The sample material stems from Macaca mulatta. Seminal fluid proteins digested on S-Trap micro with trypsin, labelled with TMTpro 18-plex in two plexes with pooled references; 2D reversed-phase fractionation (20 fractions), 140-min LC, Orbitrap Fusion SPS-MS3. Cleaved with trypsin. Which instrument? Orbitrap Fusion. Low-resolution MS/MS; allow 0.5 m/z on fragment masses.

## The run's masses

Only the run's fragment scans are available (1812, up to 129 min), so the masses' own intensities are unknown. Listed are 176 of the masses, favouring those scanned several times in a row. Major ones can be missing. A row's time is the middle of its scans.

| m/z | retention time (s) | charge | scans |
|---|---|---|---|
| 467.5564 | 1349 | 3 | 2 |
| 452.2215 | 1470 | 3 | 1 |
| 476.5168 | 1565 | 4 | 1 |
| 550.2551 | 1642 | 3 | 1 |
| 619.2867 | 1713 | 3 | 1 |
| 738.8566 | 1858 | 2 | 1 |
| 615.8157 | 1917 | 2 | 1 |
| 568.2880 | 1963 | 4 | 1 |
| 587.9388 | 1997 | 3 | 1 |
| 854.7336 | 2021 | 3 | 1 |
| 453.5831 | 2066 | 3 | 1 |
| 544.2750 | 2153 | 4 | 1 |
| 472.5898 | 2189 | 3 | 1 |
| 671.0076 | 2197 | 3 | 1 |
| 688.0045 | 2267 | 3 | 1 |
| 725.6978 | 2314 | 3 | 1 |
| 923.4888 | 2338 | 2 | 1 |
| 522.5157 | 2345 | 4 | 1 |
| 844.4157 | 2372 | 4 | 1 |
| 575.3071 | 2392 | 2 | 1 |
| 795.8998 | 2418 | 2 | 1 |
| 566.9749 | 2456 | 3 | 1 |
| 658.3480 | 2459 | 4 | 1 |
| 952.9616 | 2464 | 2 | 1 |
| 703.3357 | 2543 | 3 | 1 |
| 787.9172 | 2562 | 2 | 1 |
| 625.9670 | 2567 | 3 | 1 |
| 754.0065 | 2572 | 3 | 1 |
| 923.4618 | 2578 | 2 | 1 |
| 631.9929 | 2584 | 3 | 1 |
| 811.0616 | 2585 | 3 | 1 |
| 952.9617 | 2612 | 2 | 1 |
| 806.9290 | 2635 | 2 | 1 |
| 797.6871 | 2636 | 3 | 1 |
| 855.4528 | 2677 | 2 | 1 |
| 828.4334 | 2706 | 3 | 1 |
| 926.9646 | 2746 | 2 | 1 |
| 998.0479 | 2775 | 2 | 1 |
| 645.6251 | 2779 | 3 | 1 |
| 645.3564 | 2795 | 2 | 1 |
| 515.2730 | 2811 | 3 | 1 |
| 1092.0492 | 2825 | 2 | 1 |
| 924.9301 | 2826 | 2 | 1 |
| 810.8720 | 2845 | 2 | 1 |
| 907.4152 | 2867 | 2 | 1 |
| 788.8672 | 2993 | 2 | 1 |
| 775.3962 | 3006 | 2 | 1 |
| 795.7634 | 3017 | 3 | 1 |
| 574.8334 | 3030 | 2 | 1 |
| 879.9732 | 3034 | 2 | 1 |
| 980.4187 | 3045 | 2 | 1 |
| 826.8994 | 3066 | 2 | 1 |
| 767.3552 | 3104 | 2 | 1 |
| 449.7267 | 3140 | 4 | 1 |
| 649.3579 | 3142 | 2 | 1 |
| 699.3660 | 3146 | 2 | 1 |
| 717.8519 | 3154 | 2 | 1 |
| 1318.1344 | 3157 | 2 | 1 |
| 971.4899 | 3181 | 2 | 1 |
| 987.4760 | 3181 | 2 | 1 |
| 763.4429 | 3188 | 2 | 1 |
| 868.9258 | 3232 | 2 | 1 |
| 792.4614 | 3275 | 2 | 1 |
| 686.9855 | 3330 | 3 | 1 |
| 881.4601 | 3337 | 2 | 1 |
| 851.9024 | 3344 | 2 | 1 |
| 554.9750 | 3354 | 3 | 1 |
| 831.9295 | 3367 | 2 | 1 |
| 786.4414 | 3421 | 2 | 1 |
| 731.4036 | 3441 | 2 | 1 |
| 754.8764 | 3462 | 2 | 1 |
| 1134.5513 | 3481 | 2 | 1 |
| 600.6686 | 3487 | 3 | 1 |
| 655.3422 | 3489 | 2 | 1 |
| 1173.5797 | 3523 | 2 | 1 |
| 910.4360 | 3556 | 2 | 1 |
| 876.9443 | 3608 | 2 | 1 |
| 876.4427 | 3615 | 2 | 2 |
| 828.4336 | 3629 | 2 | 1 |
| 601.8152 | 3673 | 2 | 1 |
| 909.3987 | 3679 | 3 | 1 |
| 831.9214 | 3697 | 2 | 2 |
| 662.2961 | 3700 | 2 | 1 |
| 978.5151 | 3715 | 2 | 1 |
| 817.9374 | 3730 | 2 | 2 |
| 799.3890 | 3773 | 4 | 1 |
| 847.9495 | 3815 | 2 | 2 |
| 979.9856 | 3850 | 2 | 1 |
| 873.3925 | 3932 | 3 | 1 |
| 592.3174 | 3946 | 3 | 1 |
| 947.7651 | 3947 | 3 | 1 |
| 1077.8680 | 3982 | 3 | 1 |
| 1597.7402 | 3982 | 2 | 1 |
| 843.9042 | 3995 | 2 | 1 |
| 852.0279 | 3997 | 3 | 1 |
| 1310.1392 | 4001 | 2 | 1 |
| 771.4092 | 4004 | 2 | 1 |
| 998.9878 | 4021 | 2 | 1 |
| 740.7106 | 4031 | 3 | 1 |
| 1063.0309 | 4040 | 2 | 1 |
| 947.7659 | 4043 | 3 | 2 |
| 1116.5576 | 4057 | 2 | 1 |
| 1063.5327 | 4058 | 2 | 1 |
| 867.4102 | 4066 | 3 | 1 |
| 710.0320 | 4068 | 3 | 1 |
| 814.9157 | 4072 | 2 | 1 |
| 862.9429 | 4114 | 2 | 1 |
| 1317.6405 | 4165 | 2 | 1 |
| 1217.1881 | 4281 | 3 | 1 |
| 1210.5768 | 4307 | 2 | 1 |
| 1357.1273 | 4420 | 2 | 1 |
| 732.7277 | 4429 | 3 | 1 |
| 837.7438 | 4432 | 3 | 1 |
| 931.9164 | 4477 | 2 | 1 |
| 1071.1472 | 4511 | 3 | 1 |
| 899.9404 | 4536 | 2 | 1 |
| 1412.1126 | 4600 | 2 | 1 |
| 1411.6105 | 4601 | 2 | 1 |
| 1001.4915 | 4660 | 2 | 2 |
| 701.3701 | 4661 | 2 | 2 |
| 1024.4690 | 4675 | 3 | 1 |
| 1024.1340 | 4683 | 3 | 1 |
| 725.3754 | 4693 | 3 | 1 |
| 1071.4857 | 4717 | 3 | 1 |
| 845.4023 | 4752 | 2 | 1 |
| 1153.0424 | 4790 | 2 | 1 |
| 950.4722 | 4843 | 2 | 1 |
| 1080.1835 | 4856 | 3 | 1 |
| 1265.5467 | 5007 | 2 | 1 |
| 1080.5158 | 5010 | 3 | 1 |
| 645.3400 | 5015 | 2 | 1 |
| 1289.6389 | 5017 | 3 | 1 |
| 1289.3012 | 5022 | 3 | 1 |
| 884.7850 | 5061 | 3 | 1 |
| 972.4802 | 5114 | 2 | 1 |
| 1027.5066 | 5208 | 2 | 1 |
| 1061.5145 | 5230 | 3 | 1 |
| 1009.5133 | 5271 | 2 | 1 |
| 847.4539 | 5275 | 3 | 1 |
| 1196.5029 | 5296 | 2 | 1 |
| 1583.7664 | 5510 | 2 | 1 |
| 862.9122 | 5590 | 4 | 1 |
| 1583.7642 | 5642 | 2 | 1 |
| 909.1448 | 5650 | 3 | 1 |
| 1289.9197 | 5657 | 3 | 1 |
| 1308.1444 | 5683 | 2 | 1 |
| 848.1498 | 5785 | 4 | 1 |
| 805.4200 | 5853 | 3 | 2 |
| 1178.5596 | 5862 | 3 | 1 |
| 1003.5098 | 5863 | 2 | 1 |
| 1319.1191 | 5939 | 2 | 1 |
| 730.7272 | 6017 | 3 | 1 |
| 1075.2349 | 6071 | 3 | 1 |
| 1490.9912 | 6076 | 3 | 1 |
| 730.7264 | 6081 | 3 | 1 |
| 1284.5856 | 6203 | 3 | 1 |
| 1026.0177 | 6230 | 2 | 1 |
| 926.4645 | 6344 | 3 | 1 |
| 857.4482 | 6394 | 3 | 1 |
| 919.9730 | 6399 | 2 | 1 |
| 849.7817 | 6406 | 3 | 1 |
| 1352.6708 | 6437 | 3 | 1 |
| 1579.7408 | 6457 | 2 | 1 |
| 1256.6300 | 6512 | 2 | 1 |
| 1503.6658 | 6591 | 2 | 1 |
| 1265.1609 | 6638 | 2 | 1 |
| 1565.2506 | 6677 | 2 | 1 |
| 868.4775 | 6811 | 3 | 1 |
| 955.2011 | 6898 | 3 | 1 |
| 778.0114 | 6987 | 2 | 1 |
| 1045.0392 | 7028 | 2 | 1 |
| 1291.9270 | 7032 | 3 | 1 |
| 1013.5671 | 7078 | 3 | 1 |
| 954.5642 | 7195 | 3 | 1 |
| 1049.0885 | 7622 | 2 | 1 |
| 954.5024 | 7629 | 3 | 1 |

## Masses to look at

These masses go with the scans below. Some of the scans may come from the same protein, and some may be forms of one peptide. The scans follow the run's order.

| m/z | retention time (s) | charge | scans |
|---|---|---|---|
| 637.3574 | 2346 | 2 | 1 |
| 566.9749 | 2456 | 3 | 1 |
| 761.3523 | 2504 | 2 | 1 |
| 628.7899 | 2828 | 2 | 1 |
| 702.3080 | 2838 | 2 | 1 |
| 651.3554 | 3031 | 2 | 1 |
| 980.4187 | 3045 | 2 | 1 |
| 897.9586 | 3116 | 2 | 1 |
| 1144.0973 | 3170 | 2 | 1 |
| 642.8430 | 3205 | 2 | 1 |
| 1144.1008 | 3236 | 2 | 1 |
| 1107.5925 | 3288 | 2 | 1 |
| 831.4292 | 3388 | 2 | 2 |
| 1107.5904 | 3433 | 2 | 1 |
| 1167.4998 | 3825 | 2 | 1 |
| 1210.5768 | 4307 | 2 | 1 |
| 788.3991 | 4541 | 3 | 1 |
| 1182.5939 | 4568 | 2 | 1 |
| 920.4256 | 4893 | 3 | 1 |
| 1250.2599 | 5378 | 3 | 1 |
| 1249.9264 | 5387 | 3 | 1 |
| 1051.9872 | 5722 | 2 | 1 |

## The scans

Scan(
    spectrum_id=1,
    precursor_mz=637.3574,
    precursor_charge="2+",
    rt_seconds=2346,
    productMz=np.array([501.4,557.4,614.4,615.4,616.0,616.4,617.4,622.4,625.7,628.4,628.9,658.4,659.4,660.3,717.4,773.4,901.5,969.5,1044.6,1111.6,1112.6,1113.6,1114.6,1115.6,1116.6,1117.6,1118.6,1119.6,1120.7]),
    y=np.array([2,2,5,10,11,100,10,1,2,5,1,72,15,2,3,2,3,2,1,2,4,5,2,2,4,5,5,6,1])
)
Call: (+304.21)-PVDTPSPTR, firm, 98%
From: WAP four-disulfide core domain protein 5 (SLPI, A0A5F7ZQ54)
Fragment annotation:
b(3)+ 616.4
y(6)+ 658.4
y(6)+ isotope 659.4
b(3)+ isotope 617.4
precursor-H2O++ 628.4
b(6)+ 901.5
b(4)+ 717.4
y(5)+ 557.4
b(2)+ 501.4

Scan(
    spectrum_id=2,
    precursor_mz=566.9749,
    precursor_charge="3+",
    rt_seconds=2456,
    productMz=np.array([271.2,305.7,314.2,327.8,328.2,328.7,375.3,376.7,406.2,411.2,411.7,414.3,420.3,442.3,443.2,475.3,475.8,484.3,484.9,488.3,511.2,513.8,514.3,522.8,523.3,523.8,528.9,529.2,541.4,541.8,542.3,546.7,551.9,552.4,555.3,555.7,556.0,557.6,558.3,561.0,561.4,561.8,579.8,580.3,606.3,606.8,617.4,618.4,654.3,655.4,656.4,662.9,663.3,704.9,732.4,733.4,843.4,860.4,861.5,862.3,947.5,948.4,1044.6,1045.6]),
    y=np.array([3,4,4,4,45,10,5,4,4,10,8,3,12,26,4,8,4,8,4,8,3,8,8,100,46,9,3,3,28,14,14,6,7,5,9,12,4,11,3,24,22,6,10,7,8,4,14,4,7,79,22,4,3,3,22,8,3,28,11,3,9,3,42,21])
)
Call: (+304.21)-HVNPSQDELTVR, firm, 99%
From: Adhesion G-protein coupled receptor G2 (EGK_20311, A0A8J8Y8Z3)
Fragment annotation:
y(9)++ 522.8
b(3)+ 655.4
b(3)++ 328.2
y(9)+ 1044.6
y(7)+ 860.4
b(2)+ 541.4
b(1)+ 442.3
precursor-H2O+++ 561.0
b(3)+ isotope 656.4
y(6)+ 732.4
y(9)+ isotope 1045.6
y(5)+ 617.4
b(7)++ 541.8
b(5)++ 420.3
y(7)+ isotope 861.5
y(10)++ 579.8
y(8)+ 947.5
b(8)++ 606.3
b(6)-H2O++ 475.3
y(4)+ 488.3
y(6)+ isotope 733.4
b(6)++ 484.3
y(3)+ 375.3
y(5)+ isotope 618.4
b(1)+ isotope 443.2
b(9)++ 662.9
b(4)++ 376.7
a(1)+ 414.3
y(7)-NH3+ 843.4
y(8)+ isotope 948.4
b(2)++ 271.2

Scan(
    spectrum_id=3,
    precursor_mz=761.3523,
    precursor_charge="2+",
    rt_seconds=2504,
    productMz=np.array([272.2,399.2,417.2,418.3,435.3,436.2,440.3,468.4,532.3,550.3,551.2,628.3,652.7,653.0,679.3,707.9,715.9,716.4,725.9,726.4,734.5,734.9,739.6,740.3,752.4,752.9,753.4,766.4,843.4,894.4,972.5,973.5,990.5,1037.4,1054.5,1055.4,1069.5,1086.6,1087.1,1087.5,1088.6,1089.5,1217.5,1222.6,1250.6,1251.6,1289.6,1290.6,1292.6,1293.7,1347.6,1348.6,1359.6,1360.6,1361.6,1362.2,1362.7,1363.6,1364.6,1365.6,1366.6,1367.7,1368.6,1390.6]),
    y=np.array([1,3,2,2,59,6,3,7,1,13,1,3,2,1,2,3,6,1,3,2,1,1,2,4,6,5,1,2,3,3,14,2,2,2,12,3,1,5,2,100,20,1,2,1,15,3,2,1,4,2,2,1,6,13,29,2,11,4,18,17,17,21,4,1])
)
Call: (+304.21)-YC(+57.02)QSEDYPR, firm, 99%
From: Epididymal sperm-binding protein 1 (ELSPBP1, D1YSI4)
Fragment annotation:
b(6)+ 1087.5
y(3)+ 435.3
b(6)+ isotope 1088.6
b(7)+ 1250.6
b(5)+ 972.5
y(4)+ 550.3
y(8)+ 1054.5
b(1)+ 468.4
precursor-H2O++ 752.4
y(3)+ isotope 436.2
b(7)+ isotope 1251.6
b(2)+ 628.3
b(4)+ 843.4
a(1)+ 440.3
y(8)+ isotope 1055.4
y(7)+ 894.4
b(5)+ isotope 973.5
b(8)+ 1347.6
y(4)+ isotope 551.2
y(2)+ 272.2
b(6)-H2O+ 1069.5
b(8)+ isotope 1348.6

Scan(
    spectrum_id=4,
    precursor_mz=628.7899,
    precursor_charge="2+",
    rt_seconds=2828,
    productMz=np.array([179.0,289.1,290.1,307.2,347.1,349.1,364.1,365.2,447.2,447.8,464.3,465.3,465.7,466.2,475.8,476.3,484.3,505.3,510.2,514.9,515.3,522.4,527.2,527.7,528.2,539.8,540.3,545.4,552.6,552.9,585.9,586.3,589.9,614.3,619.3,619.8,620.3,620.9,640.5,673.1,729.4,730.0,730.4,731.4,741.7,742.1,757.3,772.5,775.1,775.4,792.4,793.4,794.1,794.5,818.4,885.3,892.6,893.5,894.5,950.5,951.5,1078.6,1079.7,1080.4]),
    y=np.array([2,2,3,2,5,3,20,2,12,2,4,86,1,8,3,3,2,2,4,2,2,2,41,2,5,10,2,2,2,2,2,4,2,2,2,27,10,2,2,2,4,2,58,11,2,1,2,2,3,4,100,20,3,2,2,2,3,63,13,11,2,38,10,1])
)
Call: (+304.21)-C(+57.02)PPAYGQC(+57.02), firm, 99%
From: WAP four-disulfide core domain protein 5 (SLPI, A0A5F7ZQ54)
Fragment annotation:
y(7)+ 792.4
b(1)+ 465.3
b(5)+ 893.5
b(4)+ 730.4
y(4)+ 527.2
b(7)+ 1078.6
precursor-H2O++ 619.8
y(7)+ isotope 793.4
y(3)+ 364.1
b(5)+ isotope 894.5
b(4)+ isotope 731.4
b(6)+ 950.5
b(7)+ isotope 1079.7
y(3)-NH3+ 347.1
y(4)-NH3+ 510.2
y(7)-NH3+ 775.4
y(2)-NH3+ 290.1
y(3)+ isotope 365.2
y(1)+ 179.0
b(6)+ isotope 951.5

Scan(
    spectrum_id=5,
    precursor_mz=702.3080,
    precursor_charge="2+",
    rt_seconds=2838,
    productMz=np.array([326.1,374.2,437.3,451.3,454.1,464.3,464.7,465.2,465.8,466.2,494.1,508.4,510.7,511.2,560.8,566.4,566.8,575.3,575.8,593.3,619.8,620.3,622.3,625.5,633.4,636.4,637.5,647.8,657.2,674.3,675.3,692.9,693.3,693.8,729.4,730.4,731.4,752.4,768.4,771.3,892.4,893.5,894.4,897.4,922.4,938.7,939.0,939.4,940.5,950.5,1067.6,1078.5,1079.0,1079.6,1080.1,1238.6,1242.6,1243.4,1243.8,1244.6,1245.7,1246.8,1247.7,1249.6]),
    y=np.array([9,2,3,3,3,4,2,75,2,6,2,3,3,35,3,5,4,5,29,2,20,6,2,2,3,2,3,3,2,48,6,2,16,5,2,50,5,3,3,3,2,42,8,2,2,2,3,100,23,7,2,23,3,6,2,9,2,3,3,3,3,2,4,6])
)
Against scan 4, the neutral mass is about 147.04 Da heavier. Recurring here: scan 4's b(1)+, b(4)+, b(5)+, b(6)+ and b(7)+. Moved by the same mass: scan 4's y(1)+ to 326.1 (y(2)+ here), y(3)+ to 511.2 (y(4)+ here), y(4)+ to 674.3 (y(5)+ here), y(7)+ to 939.4 (y(8)+ here).
Call: (+304.21)-C(+57.02)PPAYGQC(+57.02)M(+15.99), firm, 99%
From: WAP four-disulfide core domain protein 5 (SLPI, A0A5F7ZQ54)
Fragment annotation:
y(8)+ 939.4
b(1)+ 465.2
b(4)+ 730.4
y(5)+ 674.3
b(5)+ 893.5
y(4)+ 511.2
y(8)+ isotope 940.5
b(7)+ 1078.5
precursor-H2O++ 693.3
b(8)+ 1238.6
y(2)+ 326.1
b(5)+ isotope 894.4
b(6)+ 950.5
y(5)+ isotope 675.3
b(4)+ isotope 731.4
a(1)+ 437.3
y(3)+ 454.1
y(4)-NH3+ 494.1
y(8)-NH3+ 922.4
y(5)-NH3+ 657.2

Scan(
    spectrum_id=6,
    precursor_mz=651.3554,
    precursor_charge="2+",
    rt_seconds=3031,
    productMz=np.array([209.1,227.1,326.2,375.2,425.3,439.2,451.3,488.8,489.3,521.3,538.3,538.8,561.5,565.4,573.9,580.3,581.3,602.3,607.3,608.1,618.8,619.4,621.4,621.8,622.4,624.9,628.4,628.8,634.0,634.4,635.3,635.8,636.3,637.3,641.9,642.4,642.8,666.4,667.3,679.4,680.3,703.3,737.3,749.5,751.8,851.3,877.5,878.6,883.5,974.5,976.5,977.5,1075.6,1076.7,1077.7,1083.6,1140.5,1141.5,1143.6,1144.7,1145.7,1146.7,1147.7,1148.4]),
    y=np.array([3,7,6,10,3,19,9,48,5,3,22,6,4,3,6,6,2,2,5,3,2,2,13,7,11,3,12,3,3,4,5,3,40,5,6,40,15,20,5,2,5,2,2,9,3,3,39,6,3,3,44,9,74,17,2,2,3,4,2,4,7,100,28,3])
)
Call: (+304.21)-SEDLQVVAH, firm, 99%
From: Carboxylic ester hydrolase (CES5A, F7AIM4)
Fragment annotation:
b(8)+ 1146.7
b(7)+ 1075.6
b(6)+ 976.5
precursor-H2O++ 642.4
b(3)+ 636.3
b(5)+ 877.5
b(8)+ isotope 1147.7
y(6)+ 666.4
b(7)+ isotope 1076.7
b(4)+ 749.5
b(6)+ isotope 977.5
y(2)+ 227.1
b(5)+ isotope 878.6
y(3)+ 326.2
y(6)+ isotope 667.3
b(3)+ isotope 637.3
y(4)+ 425.3
b(2)+ 521.3
y(2)-H2O+ 209.1

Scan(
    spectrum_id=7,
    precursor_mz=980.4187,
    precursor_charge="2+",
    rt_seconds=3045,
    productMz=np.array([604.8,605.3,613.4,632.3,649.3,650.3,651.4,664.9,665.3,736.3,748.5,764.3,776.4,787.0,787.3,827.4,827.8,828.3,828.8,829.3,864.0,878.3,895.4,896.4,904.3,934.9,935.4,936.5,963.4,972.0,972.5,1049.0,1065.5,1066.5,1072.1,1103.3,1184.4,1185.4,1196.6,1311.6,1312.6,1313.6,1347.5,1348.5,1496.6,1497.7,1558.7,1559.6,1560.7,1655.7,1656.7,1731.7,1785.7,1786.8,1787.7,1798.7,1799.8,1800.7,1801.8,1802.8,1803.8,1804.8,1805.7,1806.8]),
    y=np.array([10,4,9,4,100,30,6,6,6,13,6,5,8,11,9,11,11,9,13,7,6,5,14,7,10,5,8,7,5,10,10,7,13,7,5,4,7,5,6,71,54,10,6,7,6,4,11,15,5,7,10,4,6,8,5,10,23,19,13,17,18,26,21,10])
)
Call: (+304.21)-PPNYC(+57.02)EMDGQC(+57.02)ER, firm, 99%
From: WAP four-disulfide core domain protein 5 (SLPI, A0A5F7ZQ54)
Fragment annotation:
y(5)+ 649.3
b(8)+ 1311.6
b(8)+ isotope 1312.6
y(5)+ isotope 650.3
y(7)+ 895.4
b(6)+ 1065.5
y(12)+ 1558.7
b(11)+ 1656.7
b(3)+ 613.4
b(4)+ 776.4
b(6)+ isotope 1066.5
y(9)+ 1184.4
y(7)+ isotope 896.4
a(4)+ 748.5
y(10)-H2O++ 665.3
y(10)+ 1347.5
b(10)+ 1496.6
b(12)+ 1785.7
b(7)+ 1196.6
y(9)+ isotope 1185.4
y(7)-NH3+ 878.3
y(6)+ 764.3
b(10)+ isotope 1497.7
y(5)-NH3+ 632.3

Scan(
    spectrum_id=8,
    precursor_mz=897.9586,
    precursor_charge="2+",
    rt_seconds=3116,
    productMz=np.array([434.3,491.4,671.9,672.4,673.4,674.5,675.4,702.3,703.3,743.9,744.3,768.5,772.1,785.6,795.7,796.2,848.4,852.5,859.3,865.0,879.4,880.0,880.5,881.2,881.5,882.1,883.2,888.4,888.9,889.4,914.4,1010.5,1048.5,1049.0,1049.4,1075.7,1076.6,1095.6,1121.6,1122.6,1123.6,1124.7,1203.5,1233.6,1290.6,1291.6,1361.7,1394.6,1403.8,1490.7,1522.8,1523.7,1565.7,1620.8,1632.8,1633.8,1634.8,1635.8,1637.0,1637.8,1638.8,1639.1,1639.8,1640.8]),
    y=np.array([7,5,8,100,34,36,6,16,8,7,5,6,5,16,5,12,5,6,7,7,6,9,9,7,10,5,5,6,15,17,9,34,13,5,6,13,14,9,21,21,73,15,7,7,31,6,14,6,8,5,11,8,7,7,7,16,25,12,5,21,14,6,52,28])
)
Call: (+304.21)-SISC(+57.02)EEIPGQQSR, good, 90%
From: Properdin (CFP, F7CGG5)
Fragment annotation:
y(6)+ 672.4
b(7)+ 1123.6
b(6)+ 1010.5
y(6)+ isotope 673.4
y(11)+ 1290.6
y(12)++ 702.3
y(7)+ 785.6
b(7)+ isotope 1124.7
precursor-H2O++ 888.9
b(5)+ 881.5
y(8)+ 914.4
a(7)+ 1095.6
y(12)+ 1403.8
y(10)+ 1203.5
b(12)+ 1620.8
y(11)+ isotope 1291.6
y(7)-NH3+ 768.5

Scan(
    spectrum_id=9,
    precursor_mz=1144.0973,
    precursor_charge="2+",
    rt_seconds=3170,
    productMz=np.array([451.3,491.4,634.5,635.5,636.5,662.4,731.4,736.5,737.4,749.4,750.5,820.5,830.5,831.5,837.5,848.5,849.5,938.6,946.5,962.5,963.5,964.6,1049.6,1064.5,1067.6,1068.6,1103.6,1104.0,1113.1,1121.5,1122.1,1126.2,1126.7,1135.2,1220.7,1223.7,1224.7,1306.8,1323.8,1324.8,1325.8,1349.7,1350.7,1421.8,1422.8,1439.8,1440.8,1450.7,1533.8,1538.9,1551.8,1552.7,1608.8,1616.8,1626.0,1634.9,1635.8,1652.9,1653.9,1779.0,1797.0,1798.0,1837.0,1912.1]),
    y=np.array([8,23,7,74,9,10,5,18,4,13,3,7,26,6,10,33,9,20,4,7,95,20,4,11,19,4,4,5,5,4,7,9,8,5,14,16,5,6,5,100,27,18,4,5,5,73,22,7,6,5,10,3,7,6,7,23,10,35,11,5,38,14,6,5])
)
Call: (+304.21)-ADGNSVN(+0.98)TGVETTTPSK(+304.21), firm, 99%
From: Ig-like domain-containing protein (F7GMK4)
Fragment annotation:
y(10)+ 1324.8
b(7)+ 963.5
y(3)+ 635.5
y(11)+ 1439.8
y(15)+ 1797.0
b(14)+ 1652.9
b(6)+ 848.5
y(10)+ isotope 1325.8
b(6)-H2O+ 830.5
b(2)+ 491.4
b(14)-H2O+ 1634.9
y(11)+ isotope 1440.8
b(7)+ isotope 964.6
y(6)+ 938.6
y(7)+ 1067.6
y(4)+ 736.5
b(11)+ 1349.7
y(9)+ 1223.7
b(10)+ 1220.7
y(15)+ isotope 1798.0
b(5)+ 749.4
b(8)+ 1064.5
b(14)+ isotope 1653.9
y(5)+ 837.5
b(13)+ 1551.8
b(4)+ 662.4
y(3)+ isotope 636.5
b(6)+ isotope 849.5
y(1)+ 451.3
b(12)+ 1450.7
y(13)-NH3+ 1608.8
a(4)+ 634.5
y(13)+ 1626.0
b(16)+ 1837.0
y(10)-H2O+ 1306.8
b(13)-H2O+ 1533.8
y(16)+ 1912.1
precursor-H2O++ 1135.2
y(15)-H2O+ 1779.0
y(12)+ 1538.9
b(5)-H2O+ 731.4
y(11)-H2O+ 1421.8
y(9)+ isotope 1224.7
b(9)+ 1121.5
b(11)+ isotope 1350.7
y(4)+ isotope 737.4
y(7)-H2O+ 1049.6
b(9)-H2O+ 1103.6
b(7)-NH3+ 946.5
y(7)+ isotope 1068.6
b(13)+ isotope 1552.7
b(5)+ isotope 750.5

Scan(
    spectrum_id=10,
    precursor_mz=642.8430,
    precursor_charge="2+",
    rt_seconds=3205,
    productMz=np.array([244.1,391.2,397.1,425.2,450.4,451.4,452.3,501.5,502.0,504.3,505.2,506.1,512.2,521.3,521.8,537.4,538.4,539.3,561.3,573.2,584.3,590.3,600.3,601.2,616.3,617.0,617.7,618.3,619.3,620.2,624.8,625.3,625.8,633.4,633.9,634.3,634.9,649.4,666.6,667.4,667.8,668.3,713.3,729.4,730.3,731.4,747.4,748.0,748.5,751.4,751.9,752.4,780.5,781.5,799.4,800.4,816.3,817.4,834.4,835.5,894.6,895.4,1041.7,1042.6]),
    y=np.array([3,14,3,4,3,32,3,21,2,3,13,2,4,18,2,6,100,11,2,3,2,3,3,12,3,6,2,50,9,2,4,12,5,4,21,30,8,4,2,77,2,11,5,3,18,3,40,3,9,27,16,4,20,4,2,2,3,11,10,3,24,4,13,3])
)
Call: (+304.21)-EALESEFR, good, 90%
From: Exocyst complex component 7 (EGK_09004, G7NGX2)
Fragment annotation:
y(4)+ 538.4
y(5)+ 667.4
b(3)+ 618.3
b(4)+ 747.4
y(3)+ 451.4
precursor-H2O++ 634.3
y(6)+ 780.5
y(4)-NH3+ 521.3
y(6)++ 391.2
b(2)+ 505.2
y(4)+ isotope 539.3
b(5)+ or y(7)-NH3+ 834.4
b(3)+ isotope 619.3
y(5)-H2O+ 649.4
y(6)+ isotope 781.5
a(3)+ 590.3
b(4)-H2O+ 729.4
y(3)+ isotope 452.3
b(3)-H2O+ 600.3
b(2)+ isotope 506.1

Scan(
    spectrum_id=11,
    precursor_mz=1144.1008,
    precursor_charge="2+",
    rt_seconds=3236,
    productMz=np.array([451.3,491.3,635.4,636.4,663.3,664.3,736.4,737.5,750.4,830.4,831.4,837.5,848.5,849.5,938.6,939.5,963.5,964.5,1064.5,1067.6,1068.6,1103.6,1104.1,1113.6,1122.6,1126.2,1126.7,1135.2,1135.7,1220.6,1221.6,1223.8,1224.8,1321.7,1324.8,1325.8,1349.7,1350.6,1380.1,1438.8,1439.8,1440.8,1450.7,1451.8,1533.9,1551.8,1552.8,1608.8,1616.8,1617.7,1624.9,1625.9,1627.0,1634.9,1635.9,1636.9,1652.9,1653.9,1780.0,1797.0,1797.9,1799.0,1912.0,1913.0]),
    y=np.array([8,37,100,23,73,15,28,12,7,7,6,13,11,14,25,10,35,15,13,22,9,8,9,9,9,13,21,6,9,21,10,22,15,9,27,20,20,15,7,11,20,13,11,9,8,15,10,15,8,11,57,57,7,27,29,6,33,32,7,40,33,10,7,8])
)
Same precursor as scan 9. A modification may sit on another residue here, which would move the fragments between the two sites. Shared peaks include scan 9's y(4)+, y(5)+, y(6)+, y(7)+, y(9)+, y(10)+, y(15)+ and y(16)+.
Call: (+304.21)-ADGN(+0.98)SVNTGVETTTPSK(+304.21), good, 95%
From: Ig-like domain-containing protein (F7GMK4)
Fragment annotation:
y(3)+ 635.4
b(4)+ 663.3
y(13)+ 1624.9
y(13)+ isotope 1625.9
y(15)+ 1797.0
b(2)+ 491.3
b(7)+ 963.5
y(15)+ isotope 1797.9
b(14)+ 1652.9
b(14)+ isotope 1653.9
b(14)-H2O+ isotope 1635.9
y(4)+ 736.4
b(14)-H2O+ 1634.9
y(10)+ 1324.8
y(6)+ 938.6
y(3)+ isotope 636.4
y(7)+ 1067.6
y(9)+ 1223.8
b(10)+ 1220.6
b(11)+ 1349.7
y(10)+ isotope 1325.8
b(7)+ isotope 964.5
b(4)+ isotope 664.3
y(9)+ isotope 1224.8
b(11)+ isotope 1350.6
b(13)+ 1551.8
b(6)+ 849.5
y(5)+ 837.5
b(8)+ 1064.5
y(4)+ isotope 737.5
b(12)+ 1450.7
y(11)+ 1438.8
y(6)+ isotope 939.5
b(10)+ isotope 1221.6
b(13)+ isotope 1552.8
b(12)+ isotope 1451.8
y(7)+ isotope 1068.6
a(11)+ 1321.7
y(1)+ 451.3
y(16)+ isotope 1913.0
b(9)-H2O+ 1103.6
b(5)+ 750.4
y(15)-NH3+ 1780.0
y(16)+ 1912.0
precursor-H2O++ 1135.2

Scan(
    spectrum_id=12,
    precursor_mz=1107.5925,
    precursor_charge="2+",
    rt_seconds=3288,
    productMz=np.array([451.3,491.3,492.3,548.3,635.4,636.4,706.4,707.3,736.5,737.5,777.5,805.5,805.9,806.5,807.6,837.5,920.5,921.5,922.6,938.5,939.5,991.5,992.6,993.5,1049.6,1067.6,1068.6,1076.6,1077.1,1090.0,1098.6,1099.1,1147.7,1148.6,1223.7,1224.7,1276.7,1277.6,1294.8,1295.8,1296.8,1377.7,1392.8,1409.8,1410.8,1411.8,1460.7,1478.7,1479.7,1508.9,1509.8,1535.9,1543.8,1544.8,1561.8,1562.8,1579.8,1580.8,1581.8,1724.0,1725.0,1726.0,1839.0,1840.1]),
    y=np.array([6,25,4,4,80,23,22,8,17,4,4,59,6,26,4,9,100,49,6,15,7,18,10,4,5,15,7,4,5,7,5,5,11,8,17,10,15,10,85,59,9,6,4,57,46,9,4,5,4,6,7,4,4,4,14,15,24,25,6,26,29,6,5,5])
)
Call: (+304.21)-ADGSAVN(+0.98)AGVETTTPSK(+304.21), good, 95%
From: a variant or close relative of Ig-like domain-containing protein (F7GMK4)
Fragment annotation:
b(7)+ 920.5
y(10)+ 1294.8
y(3)+ 635.4
y(10)+ isotope 1295.8
b(6)+ 805.5
y(11)+ 1409.8
b(7)+ isotope 921.5
y(11)+ isotope 1410.8
y(15)+ isotope 1725.0
y(15)+ 1724.0
b(2)+ 491.3
b(14)+ or y(13)+ 1579.8
y(3)+ isotope 636.4
b(5)+ 706.4
b(8)+ 991.5
y(4)+ 736.5
y(9)+ 1223.7
y(6)+ 938.5
b(11)+ 1276.7
y(7)+ 1067.6
b(14)-H2O+ 1561.8
b(10)+ 1147.7
b(11)+ isotope 1277.6
y(9)+ isotope 1224.7
b(8)+ isotope 992.6
y(5)+ 837.5
b(5)+ isotope 707.3
b(10)+ isotope 1148.6
y(12)+ isotope 1509.8
y(7)+ isotope 1068.6
y(6)+ isotope 939.5
y(1)+ 451.3
y(12)+ 1508.9
b(12)+ 1377.7
b(13)+ 1478.7
y(7)-H2O+ 1049.6
y(16)+ 1839.0
precursor-H2O++ 1098.6
y(16)+ isotope 1840.1
a(6)+ 777.5
b(13)-H2O+ 1460.7
b(2)+ isotope 492.3
b(13)+ isotope 1479.7
y(4)+ isotope 737.5
y(11)-NH3+ 1392.8
b(3)+ 548.3

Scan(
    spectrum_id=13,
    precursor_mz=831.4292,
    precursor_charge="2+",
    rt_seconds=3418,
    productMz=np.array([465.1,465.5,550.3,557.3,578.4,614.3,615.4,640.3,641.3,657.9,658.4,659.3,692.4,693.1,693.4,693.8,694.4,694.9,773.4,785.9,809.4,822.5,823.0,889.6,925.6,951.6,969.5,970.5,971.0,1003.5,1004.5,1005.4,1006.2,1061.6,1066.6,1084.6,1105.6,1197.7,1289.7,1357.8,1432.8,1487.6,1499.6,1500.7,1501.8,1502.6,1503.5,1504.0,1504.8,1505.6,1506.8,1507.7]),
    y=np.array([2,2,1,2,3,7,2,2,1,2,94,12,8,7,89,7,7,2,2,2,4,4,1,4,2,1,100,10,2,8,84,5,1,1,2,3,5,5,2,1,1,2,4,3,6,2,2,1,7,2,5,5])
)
Compared with scan 1, the neutral mass is about 388.14 Da heavier. Shared peaks include that scan's y(5)+ and y(6)+. Shifted by that mass: scan 1's b(2)+ to 889.6 (b(5)+ here), b(3)+ to 1004.5 (b(6)+ here), b(4)+ to 1105.6 (b(7)+ here), b(6)+ to 1289.7 (b(9)+ here).
Call: (+304.21)-C(+57.02)LDPVDTPSPTR, firm, 99%
From: WAP four-disulfide core domain protein 5 (SLPI, A0A5F7ZQ54)
Fragment annotation:
y(9)+ 969.5
y(6)+ 658.4
b(3)+ 693.4
b(6)+ 1004.5
y(6)+ isotope 659.3
y(9)+ isotope 970.5
b(7)+ 1105.6
b(6)+ isotope 1005.4
y(11)+ 1197.7
b(5)+ 889.6
precursor-H2O++ 822.5
y(10)+ 1084.6
b(2)+ 578.4
y(5)+ 557.3
b(9)+ 1289.7
y(6)-H2O+ 640.3

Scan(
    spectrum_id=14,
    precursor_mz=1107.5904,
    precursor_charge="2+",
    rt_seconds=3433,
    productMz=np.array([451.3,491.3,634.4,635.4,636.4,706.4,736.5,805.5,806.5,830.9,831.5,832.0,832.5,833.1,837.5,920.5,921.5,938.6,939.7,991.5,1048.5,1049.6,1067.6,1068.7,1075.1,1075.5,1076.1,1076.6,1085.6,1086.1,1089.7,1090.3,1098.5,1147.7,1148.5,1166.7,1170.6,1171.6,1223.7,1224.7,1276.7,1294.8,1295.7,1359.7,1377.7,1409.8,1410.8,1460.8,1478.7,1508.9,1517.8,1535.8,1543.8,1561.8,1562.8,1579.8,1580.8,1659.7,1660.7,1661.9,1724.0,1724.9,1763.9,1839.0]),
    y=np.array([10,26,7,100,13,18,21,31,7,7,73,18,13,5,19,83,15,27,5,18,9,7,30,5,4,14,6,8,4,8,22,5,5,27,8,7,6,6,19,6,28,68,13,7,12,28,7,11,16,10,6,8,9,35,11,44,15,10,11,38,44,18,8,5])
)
The same precursor as scan 12, but 2 min later. Shared peaks include scan 12's y(6)+, y(7)+, y(9)+, y(10)+, y(11)+, y(12)+, y(15)+ and y(16)+.
Call: (+304.21)-ADGSAVN(+0.98)AGVETTTPSK(+304.21), firm, 98%
From: a variant or close relative of Ig-like domain-containing protein (F7GMK4)
Fragment annotation:
y(3)+ or b(4)+ 635.4
b(7)+ 920.5
y(10)+ 1294.8
y(15)+ 1724.0
y(13)+ or b(14)+ 1579.8
b(14)-H2O+ 1561.8
b(6)+ 805.5
y(7)+ 1067.6
y(11)+ 1409.8
b(11)+ 1276.7
y(6)+ 938.6
b(10)+ 1147.7
b(2)+ 491.3
y(4)+ 736.5
y(5)+ 837.5
y(9)+ 1223.7
b(8)+ 991.5
y(15)+ isotope 1724.9
b(5)+ 706.4
b(13)+ 1478.7
b(7)+ isotope 921.5
y(10)+ isotope 1295.7
b(12)+ 1377.7
b(13)-H2O+ 1460.8
y(1)+ 451.3
y(12)+ 1508.9
b(9)+ 1048.5
b(10)+ isotope 1148.5
b(16)+ 1763.9
y(8)+ 1166.7
b(12)-H2O+ 1359.7
y(11)+ isotope 1410.8
b(6)+ isotope 806.5
y(9)+ isotope 1224.7
y(16)+ 1839.0
precursor-H2O++ 1098.5
y(7)+ isotope 1068.7
y(6)+ isotope 939.7

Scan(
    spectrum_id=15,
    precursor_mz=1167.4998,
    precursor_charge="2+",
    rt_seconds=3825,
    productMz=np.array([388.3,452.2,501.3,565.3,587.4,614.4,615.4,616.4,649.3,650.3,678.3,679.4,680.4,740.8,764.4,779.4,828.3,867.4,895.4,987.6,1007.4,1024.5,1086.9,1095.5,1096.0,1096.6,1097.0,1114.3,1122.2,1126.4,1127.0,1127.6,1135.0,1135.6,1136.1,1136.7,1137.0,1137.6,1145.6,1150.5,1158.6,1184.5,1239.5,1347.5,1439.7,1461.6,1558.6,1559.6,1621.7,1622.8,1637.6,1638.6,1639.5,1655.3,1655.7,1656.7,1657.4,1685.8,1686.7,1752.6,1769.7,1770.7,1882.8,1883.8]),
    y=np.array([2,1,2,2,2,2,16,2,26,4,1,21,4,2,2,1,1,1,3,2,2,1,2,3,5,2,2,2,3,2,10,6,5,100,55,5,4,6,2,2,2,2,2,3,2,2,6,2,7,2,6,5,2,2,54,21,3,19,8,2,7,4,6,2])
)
Relative to scan 7, this peptide measures about 374.16 Da heavier. Shared peaks include that scan's y(5)+, y(6)+, y(7)+, y(9)+, y(10)+ and y(12)+. Shifted by that mass: scan 7's b(3)+ to 987.6 (b(6)+ here), b(4)+ to 1150.5 (b(7)+ here), b(6)+ to 1439.7 (b(9)+ here), b(8)+ to 1685.8 (b(11)+ here).
Call: (+304.21)-M(+15.99)LNPPNYC(+57.02)EMDGQC(+57.02)ER, firm, 99%
From: WAP four-disulfide core domain protein 5 (SLPI, A0A5F7ZQ54)
Fragment annotation:
y(13)+ 1655.7
y(5)+ 649.3
y(13)+ isotope 1656.7
b(3)+ 679.4
b(11)+ 1685.8
b(11)+ isotope 1686.7
y(14)+ 1769.7
y(12)+ 1558.6
y(15)+ 1882.8
y(13)-H2O+ 1637.6
b(3)+ isotope 680.4
y(5)+ isotope 650.3
y(14)+ isotope 1770.7
y(10)+ 1347.5
y(7)+ 895.4
y(15)+ isotope 1883.8
y(9)+ 1184.5
b(7)+ 1150.5
b(2)+ 565.3
y(11)+ 1461.6
y(12)+ isotope 1559.6
b(9)+ 1439.7
y(6)+ 764.4
b(6)+ 987.6

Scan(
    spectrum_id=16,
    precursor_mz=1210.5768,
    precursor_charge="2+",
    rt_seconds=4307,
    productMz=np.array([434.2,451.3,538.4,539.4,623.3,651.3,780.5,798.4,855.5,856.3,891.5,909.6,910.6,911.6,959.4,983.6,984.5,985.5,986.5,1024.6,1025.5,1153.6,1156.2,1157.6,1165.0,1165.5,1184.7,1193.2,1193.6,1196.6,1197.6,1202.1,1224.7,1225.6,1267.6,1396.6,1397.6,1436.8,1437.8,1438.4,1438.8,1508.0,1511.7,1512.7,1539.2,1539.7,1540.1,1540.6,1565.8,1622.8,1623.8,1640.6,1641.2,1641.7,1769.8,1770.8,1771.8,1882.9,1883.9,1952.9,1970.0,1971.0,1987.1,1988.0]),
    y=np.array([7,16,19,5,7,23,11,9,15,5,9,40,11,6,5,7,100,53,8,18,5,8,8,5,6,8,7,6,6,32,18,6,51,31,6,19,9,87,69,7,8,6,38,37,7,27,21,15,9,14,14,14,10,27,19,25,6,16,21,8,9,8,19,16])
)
Call: (+304.21)-EGC(+57.02)FGEPDAEDEELSK(+304.21), firm, 99%
From: Chromosome 20 C16orf89 homolog (C20H16orf89, A0A5F7Z7T4)
Fragment annotation:
b(6)+ 984.5
y(10)+ 1436.8
y(10)+ isotope 1437.8
b(6)+ isotope 985.5
y(8)+ 1224.7
y(5)+ 909.6
b(11)+ 1511.7
b(11)+ isotope 1512.7
b(8)+ 1196.6
y(8)+ isotope 1225.6
b(3)+ 651.3
b(14)+ isotope 1883.9
b(10)+ 1396.6
y(2)+ 538.4
b(13)+ or y(13)+ 1769.8
y(15)+ 1987.1
y(6)+ 1024.6
b(8)+ isotope 1197.6
y(1)+ 451.3
b(14)+ 1882.9
y(15)+ isotope 1988.0
b(5)+ 855.5
b(12)+ 1640.6
y(12)+ 1622.8
y(12)+ isotope 1623.8
y(5)+ isotope 910.6
y(4)+ 780.5
y(11)+ 1565.8
b(10)+ isotope 1397.6
b(4)+ 798.4
y(5)-H2O+ 891.5
b(15)+ or y(15)-NH3+ 1970.0
y(7)+ 1153.6
a(3)+ 623.3
b(9)+ 1267.6
y(2)+ isotope 539.4
b(5)+ isotope 856.3
y(6)+ isotope 1025.5

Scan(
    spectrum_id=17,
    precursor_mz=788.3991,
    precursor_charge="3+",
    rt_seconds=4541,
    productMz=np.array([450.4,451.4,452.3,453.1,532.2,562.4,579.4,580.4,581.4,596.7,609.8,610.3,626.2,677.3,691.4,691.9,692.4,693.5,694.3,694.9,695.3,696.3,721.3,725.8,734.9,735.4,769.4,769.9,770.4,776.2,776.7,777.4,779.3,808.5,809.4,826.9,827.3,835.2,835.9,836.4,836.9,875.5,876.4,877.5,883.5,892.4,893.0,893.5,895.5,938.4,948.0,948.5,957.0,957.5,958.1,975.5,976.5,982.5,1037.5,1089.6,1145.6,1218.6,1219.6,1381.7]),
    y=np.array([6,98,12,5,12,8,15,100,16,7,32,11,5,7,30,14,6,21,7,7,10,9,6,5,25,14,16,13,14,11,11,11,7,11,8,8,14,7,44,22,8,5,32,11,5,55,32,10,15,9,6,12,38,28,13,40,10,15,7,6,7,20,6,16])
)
Call: (+304.21)-DNENVVNEYSSDLEK(+304.21), firm, 99%
From: Fibrinogen beta chain (FGB, F6UZ87)
Fragment annotation:
y(2)+ 580.4
y(1)+ 451.4
b(13)++ 892.4
b(12)++ 835.9
b(6)+ 975.5
b(14)++ 957.0
b(5)+ 876.4
b(8)++ 609.8
b(9)++ 691.4
b(10)++ 734.9
y(3)+ 693.5
b(8)+ 1218.6
y(2)+ isotope 581.4
b(11)-H2O++ 769.4
b(9)+ 1381.7
y(5)+ 895.5
y(6)+ 982.5
y(1)+ isotope 452.3
y(4)+ 808.5
b(4)+ 777.4
b(6)+ isotope 976.5
y(9)++ 695.3
y(2)-H2O+ 562.4
b(12)-H2O++ 826.9
y(4)+ isotope 809.4
y(3)+ isotope 694.3
y(7)+ 1145.6
b(8)+ isotope 1219.6
b(7)+ 1089.6
b(14)-H2O++ 948.0
b(10)-H2O++ 725.8
b(13)-H2O++ 883.5

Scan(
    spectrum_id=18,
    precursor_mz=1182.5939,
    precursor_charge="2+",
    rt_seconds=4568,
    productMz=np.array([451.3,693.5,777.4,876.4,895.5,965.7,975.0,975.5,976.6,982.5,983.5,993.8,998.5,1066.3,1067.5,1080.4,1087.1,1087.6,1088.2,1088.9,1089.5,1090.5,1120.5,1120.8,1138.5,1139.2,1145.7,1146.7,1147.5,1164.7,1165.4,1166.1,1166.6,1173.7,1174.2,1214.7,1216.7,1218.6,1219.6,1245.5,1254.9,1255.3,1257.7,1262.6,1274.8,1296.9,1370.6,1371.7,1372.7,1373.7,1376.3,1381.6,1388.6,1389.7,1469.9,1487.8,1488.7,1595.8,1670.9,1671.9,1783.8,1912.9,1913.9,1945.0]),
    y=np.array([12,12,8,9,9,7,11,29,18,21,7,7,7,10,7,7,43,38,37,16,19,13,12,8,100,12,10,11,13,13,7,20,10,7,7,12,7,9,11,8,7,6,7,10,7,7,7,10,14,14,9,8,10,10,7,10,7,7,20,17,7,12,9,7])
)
Call: (+304.21)-DNENVVNEYSSDLEK(+304.21) isolated at M+1, good, 85%
From: Fibrinogen beta chain (FGB, F6UZ87)
Fragment annotation:
b(6)+ 975.5
y(6)+ 982.5
b(12)+ 1670.9
b(7)+ 1089.5
b(6)+ isotope 976.6
b(12)+ isotope 1671.9
b(7)+ isotope 1090.5
y(1)+ 451.3
b(14)+ 1912.9
y(3)+ 693.5
y(9)+ 1388.6
y(9)-NH3+ 1371.7
y(9)+ isotope 1389.7
y(7)+ 1145.7
y(10)+ 1487.8
b(14)+ isotope 1913.9
b(5)+ 876.4
y(5)+ 895.5
b(8)+ 1218.6
b(4)+ 777.4
b(9)+ 1381.6
y(10)+ isotope 1488.7
y(9)-H2O+ 1370.6
y(6)+ isotope 983.5
b(13)+ 1783.8
y(8)+ 1274.8
y(10)-H2O+ 1469.9
y(8)-NH3+ 1257.7

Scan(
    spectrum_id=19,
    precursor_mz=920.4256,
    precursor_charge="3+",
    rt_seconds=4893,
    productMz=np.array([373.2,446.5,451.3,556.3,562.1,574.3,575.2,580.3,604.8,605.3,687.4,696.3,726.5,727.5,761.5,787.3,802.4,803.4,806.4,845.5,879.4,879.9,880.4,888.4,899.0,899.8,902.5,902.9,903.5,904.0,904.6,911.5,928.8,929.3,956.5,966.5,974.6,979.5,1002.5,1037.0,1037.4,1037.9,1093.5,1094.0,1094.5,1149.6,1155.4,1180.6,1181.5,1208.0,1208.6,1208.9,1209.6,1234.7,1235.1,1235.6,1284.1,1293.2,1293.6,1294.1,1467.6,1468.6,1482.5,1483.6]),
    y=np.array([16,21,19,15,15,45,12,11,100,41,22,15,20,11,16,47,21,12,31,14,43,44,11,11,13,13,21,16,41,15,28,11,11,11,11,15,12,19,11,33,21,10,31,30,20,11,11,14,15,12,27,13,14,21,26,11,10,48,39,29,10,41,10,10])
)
Call: (+304.21)-DN(+0.98)GDVC(+57.02)QDC(+57.02)IQM(+15.99)VTDIQTAVR, good, 90%
From: Prosaposin (EGK_19750, G7N278)
Fragment annotation:
b(20)++ 1293.2
y(5)+ 574.3
b(12)++ 879.4
y(8)+ 903.5
b(8)++ 605.3
b(15)++ 1037.0
b(16)++ 1093.5
b(5)+ 806.4
y(6)+ 687.4
b(19)-H2O++ 1234.7
y(7)+ 802.4
b(14)++ 979.5
b(6)+ 966.5
y(5)-H2O+ 556.3
a(8)+ 1181.5
y(7)+ isotope 803.4
b(18)++ 1208.0
y(5)+ isotope 575.2
b(13)++ 928.8
y(9)+ 1002.5
y(10)+ 1149.6
b(10)+ 1482.5
b(20)-H2O++ 1284.1
b(10)+ isotope 1483.6

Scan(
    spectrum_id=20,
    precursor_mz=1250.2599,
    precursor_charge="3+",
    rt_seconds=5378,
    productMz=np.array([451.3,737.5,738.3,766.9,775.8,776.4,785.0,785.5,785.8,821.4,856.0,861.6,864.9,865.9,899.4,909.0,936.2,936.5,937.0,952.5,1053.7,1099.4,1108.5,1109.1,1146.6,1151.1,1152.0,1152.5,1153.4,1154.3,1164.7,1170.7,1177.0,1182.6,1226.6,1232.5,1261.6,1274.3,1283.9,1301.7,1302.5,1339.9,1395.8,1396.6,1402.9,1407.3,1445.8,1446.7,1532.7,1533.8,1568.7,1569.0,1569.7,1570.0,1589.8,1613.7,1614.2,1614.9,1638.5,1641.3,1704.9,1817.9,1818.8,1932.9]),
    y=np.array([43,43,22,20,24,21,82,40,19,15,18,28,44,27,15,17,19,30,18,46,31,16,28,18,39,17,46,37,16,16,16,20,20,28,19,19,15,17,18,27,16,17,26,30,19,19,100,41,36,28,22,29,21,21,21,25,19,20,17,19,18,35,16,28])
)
Call: (+304.21)-SADDQDPIDALSGDLDSC(+57.02)PSTTETSQNTAK(+304.21) isolated at M+1, firm, 99%
From: Calpastatin (CAST, F6WXA7)
Fragment annotation:
b(11)+ 1445.8
y(12)++ 785.0
y(6)+ 952.5
y(19)++ 1152.0
y(13)++ 864.9
y(1)+ 451.3
y(4)+ 737.5
b(11)+ isotope 1446.7
b(8)+ 1146.6
b(12)+ 1532.7
b(15)+ 1817.9
y(7)+ 1053.7
b(6)+ 936.5
y(12)+ 1569.0
b(16)+ 1932.9
b(12)+ isotope 1533.8
y(18)++ 1108.5
y(8)+ 1182.6
y(22)++ 1301.7
b(28)++ 1613.7
b(13)+ 1589.8
b(14)+ 1704.9
b(22)++ or y(9)+ 1283.9
y(8)-H2O+ 1164.7
b(15)+ isotope 1818.8
b(5)+ 821.4
b(9)+ 1261.6

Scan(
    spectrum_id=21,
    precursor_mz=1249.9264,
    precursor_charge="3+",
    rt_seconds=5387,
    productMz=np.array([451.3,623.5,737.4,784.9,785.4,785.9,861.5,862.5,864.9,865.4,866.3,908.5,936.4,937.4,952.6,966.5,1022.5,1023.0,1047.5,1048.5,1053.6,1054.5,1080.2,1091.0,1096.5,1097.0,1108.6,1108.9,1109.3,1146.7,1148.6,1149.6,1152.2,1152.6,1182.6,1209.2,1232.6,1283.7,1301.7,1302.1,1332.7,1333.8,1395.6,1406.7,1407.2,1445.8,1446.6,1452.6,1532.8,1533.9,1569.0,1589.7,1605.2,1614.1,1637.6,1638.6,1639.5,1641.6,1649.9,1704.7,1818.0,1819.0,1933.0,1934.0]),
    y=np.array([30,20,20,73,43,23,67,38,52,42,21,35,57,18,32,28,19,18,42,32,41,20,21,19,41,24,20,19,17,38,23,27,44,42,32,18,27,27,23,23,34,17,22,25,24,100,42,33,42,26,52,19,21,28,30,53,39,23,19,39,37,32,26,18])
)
Call: (+304.21)-SADDQDPIDALSGDLDSC(+57.02)PSTTETSQNTAK(+304.21), firm, 99%
From: Calpastatin (CAST, F6WXA7)
Fragment annotation:
b(11)+ 1445.8
y(12)++ 784.9
b(6)+ 936.4
y(13)++ 864.9
y(12)+ 1569.0
y(19)++ 1152.2
y(5)+ 865.4
b(12)+ 1532.8
b(11)+ isotope 1446.6
y(7)+ 1053.6
b(14)+ 1704.7
b(8)+ 1146.7
b(15)+ 1818.0
y(14)++ or a(6)+ 908.5
b(10)+ 1332.7
y(8)+ or b(20)++ 1182.6
b(15)+ isotope 1819.0
y(6)+ 952.6
y(1)+ 451.3
b(28)++ 1614.1
y(9)+ or b(22)++ 1283.7
b(12)+ isotope 1533.9
b(16)+ 1933.0
y(24)++ 1406.7
y(22)++ 1301.7
y(5)+ isotope 866.3
y(17)++ 1080.2
y(4)+ 737.4
y(7)+ isotope 1054.5
y(18)++ 1108.6
y(3)+ 623.5
b(13)+ 1589.7
y(16)++ 1022.5
b(16)+ isotope 1934.0
b(6)+ isotope 937.4
b(10)+ isotope 1333.8

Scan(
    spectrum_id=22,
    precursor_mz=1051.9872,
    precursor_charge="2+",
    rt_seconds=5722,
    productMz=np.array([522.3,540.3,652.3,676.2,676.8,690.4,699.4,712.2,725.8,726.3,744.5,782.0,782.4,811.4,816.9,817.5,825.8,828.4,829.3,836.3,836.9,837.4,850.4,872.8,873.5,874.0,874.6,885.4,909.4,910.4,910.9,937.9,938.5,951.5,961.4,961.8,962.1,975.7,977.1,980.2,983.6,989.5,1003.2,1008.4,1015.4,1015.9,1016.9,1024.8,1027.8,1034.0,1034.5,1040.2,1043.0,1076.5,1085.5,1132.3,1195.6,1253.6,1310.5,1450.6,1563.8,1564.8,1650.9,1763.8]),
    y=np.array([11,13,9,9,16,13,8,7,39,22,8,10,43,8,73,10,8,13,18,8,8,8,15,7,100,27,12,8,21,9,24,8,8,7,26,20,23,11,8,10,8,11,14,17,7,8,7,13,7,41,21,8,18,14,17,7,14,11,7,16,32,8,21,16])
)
Call: (+304.21)-QQEC(+57.02)PEC(+57.02)DVLSLGTY, good, 90%
From: Alpha-1,6-mannosyl-glycoprotein 2-beta-N-acetylglucosaminyltransferase (MGAT2, G7MXP7)
Fragment annotation:
b(10)+ 1563.8
precursor-H2O++ 1043.0
b(9)+ 1450.6
b(12)+ 1763.8
b(4)+ 850.4
b(6)+ 1076.5
b(3)+ 690.4
y(5)+ 540.3
y(11)+ 1253.6
y(5)-H2O+ 522.3
b(10)+ isotope 1564.8

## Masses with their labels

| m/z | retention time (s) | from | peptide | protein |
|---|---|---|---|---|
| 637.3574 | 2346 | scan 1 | (+304.21)-PVDTPSPTR | SLPI |
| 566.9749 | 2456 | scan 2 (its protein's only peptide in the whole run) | (+304.21)-HVNPSQDELTVR | Adhesion G-protein coupled receptor G2 (A0A8J8Y8Z3) (rests on one peptide) |
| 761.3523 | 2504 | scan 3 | (+304.21)-YC(+57.02)QSEDYPR | ELSPBP1 |
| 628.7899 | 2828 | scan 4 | (+304.21)-C(+57.02)PPAYGQC(+57.02) | SLPI |
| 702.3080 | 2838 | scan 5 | (+304.21)-C(+57.02)PPAYGQC(+57.02)M(+15.99) | SLPI |
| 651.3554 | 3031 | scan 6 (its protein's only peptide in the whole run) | (+304.21)-SEDLQVVAH | CES5A (rests on one peptide) |
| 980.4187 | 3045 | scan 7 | (+304.21)-PPNYC(+57.02)EMDGQC(+57.02)ER | SLPI |
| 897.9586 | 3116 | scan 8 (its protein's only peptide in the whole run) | (+304.21)-SISC(+57.02)EEIPGQQSR | CFP (rests on one peptide) |
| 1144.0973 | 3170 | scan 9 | (+304.21)-ADGNSVN(+0.98)TGVETTTPSK(+304.21) | Ig-like domain-containing protein (F7GMK4) |
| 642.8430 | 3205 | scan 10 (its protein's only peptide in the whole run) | (+304.21)-EALESEFR | Exocyst complex component 7 (G7NGX2) (rests on one peptide) |
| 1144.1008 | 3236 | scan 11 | (+304.21)-ADGN(+0.98)SVNTGVETTTPSK(+304.21) | Ig-like domain-containing protein (F7GMK4) |
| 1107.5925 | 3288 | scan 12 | (+304.21)-ADGSAVN(+0.98)AGVETTTPSK(+304.21) | a variant or close relative of Ig-like domain-containing protein (F7GMK4) |
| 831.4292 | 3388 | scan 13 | (+304.21)-C(+57.02)LDPVDTPSPTR | SLPI |
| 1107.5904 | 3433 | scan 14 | (+304.21)-ADGSAVN(+0.98)AGVETTTPSK(+304.21) | a variant or close relative of Ig-like domain-containing protein (F7GMK4) |
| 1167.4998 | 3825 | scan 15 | (+304.21)-M(+15.99)LNPPNYC(+57.02)EMDGQC(+57.02)ER | SLPI |
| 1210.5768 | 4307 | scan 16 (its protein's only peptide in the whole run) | (+304.21)-EGC(+57.02)FGEPDAEDEELSK(+304.21) | C20H16orf89 (rests on one peptide) |
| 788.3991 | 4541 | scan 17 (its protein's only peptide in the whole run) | (+304.21)-DNENVVNEYSSDLEK(+304.21) | FGB (rests on one peptide) |
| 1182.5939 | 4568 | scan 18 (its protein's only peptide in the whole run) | (+304.21)-DNENVVNEYSSDLEK(+304.21) isolated at M+1 | FGB (rests on one peptide) |
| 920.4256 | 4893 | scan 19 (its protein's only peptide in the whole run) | (+304.21)-DN(+0.98)GDVC(+57.02)QDC(+57.02)IQM(+15.99)VTDIQTAVR | Prosaposin (G7N278) (rests on one peptide) |
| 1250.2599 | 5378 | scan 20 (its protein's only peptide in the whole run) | (+304.21)-SADDQDPIDALSGDLDSC(+57.02)PSTTETSQNTAK(+304.21) isolated at M+1 | CAST (rests on one peptide) |
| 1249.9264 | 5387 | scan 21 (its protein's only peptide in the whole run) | (+304.21)-SADDQDPIDALSGDLDSC(+57.02)PSTTETSQNTAK(+304.21) | CAST (rests on one peptide) |
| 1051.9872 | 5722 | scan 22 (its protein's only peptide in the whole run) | (+304.21)-QQEC(+57.02)PEC(+57.02)DVLSLGTY | MGAT2 (rests on one peptide) |

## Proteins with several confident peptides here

- Scans 1, 4, 5, 7, 13 and 15: 6 peptides of WAP four-disulfide core domain protein 5 (SLPI, A0A5F7ZQ54). These scans cover residues 72-83 and 89-113 of its 132 residues.
- Scans 9, 11, 12 and 14: 2 peptides of Ig-like domain-containing protein (F7GMK4) or of its close relatives.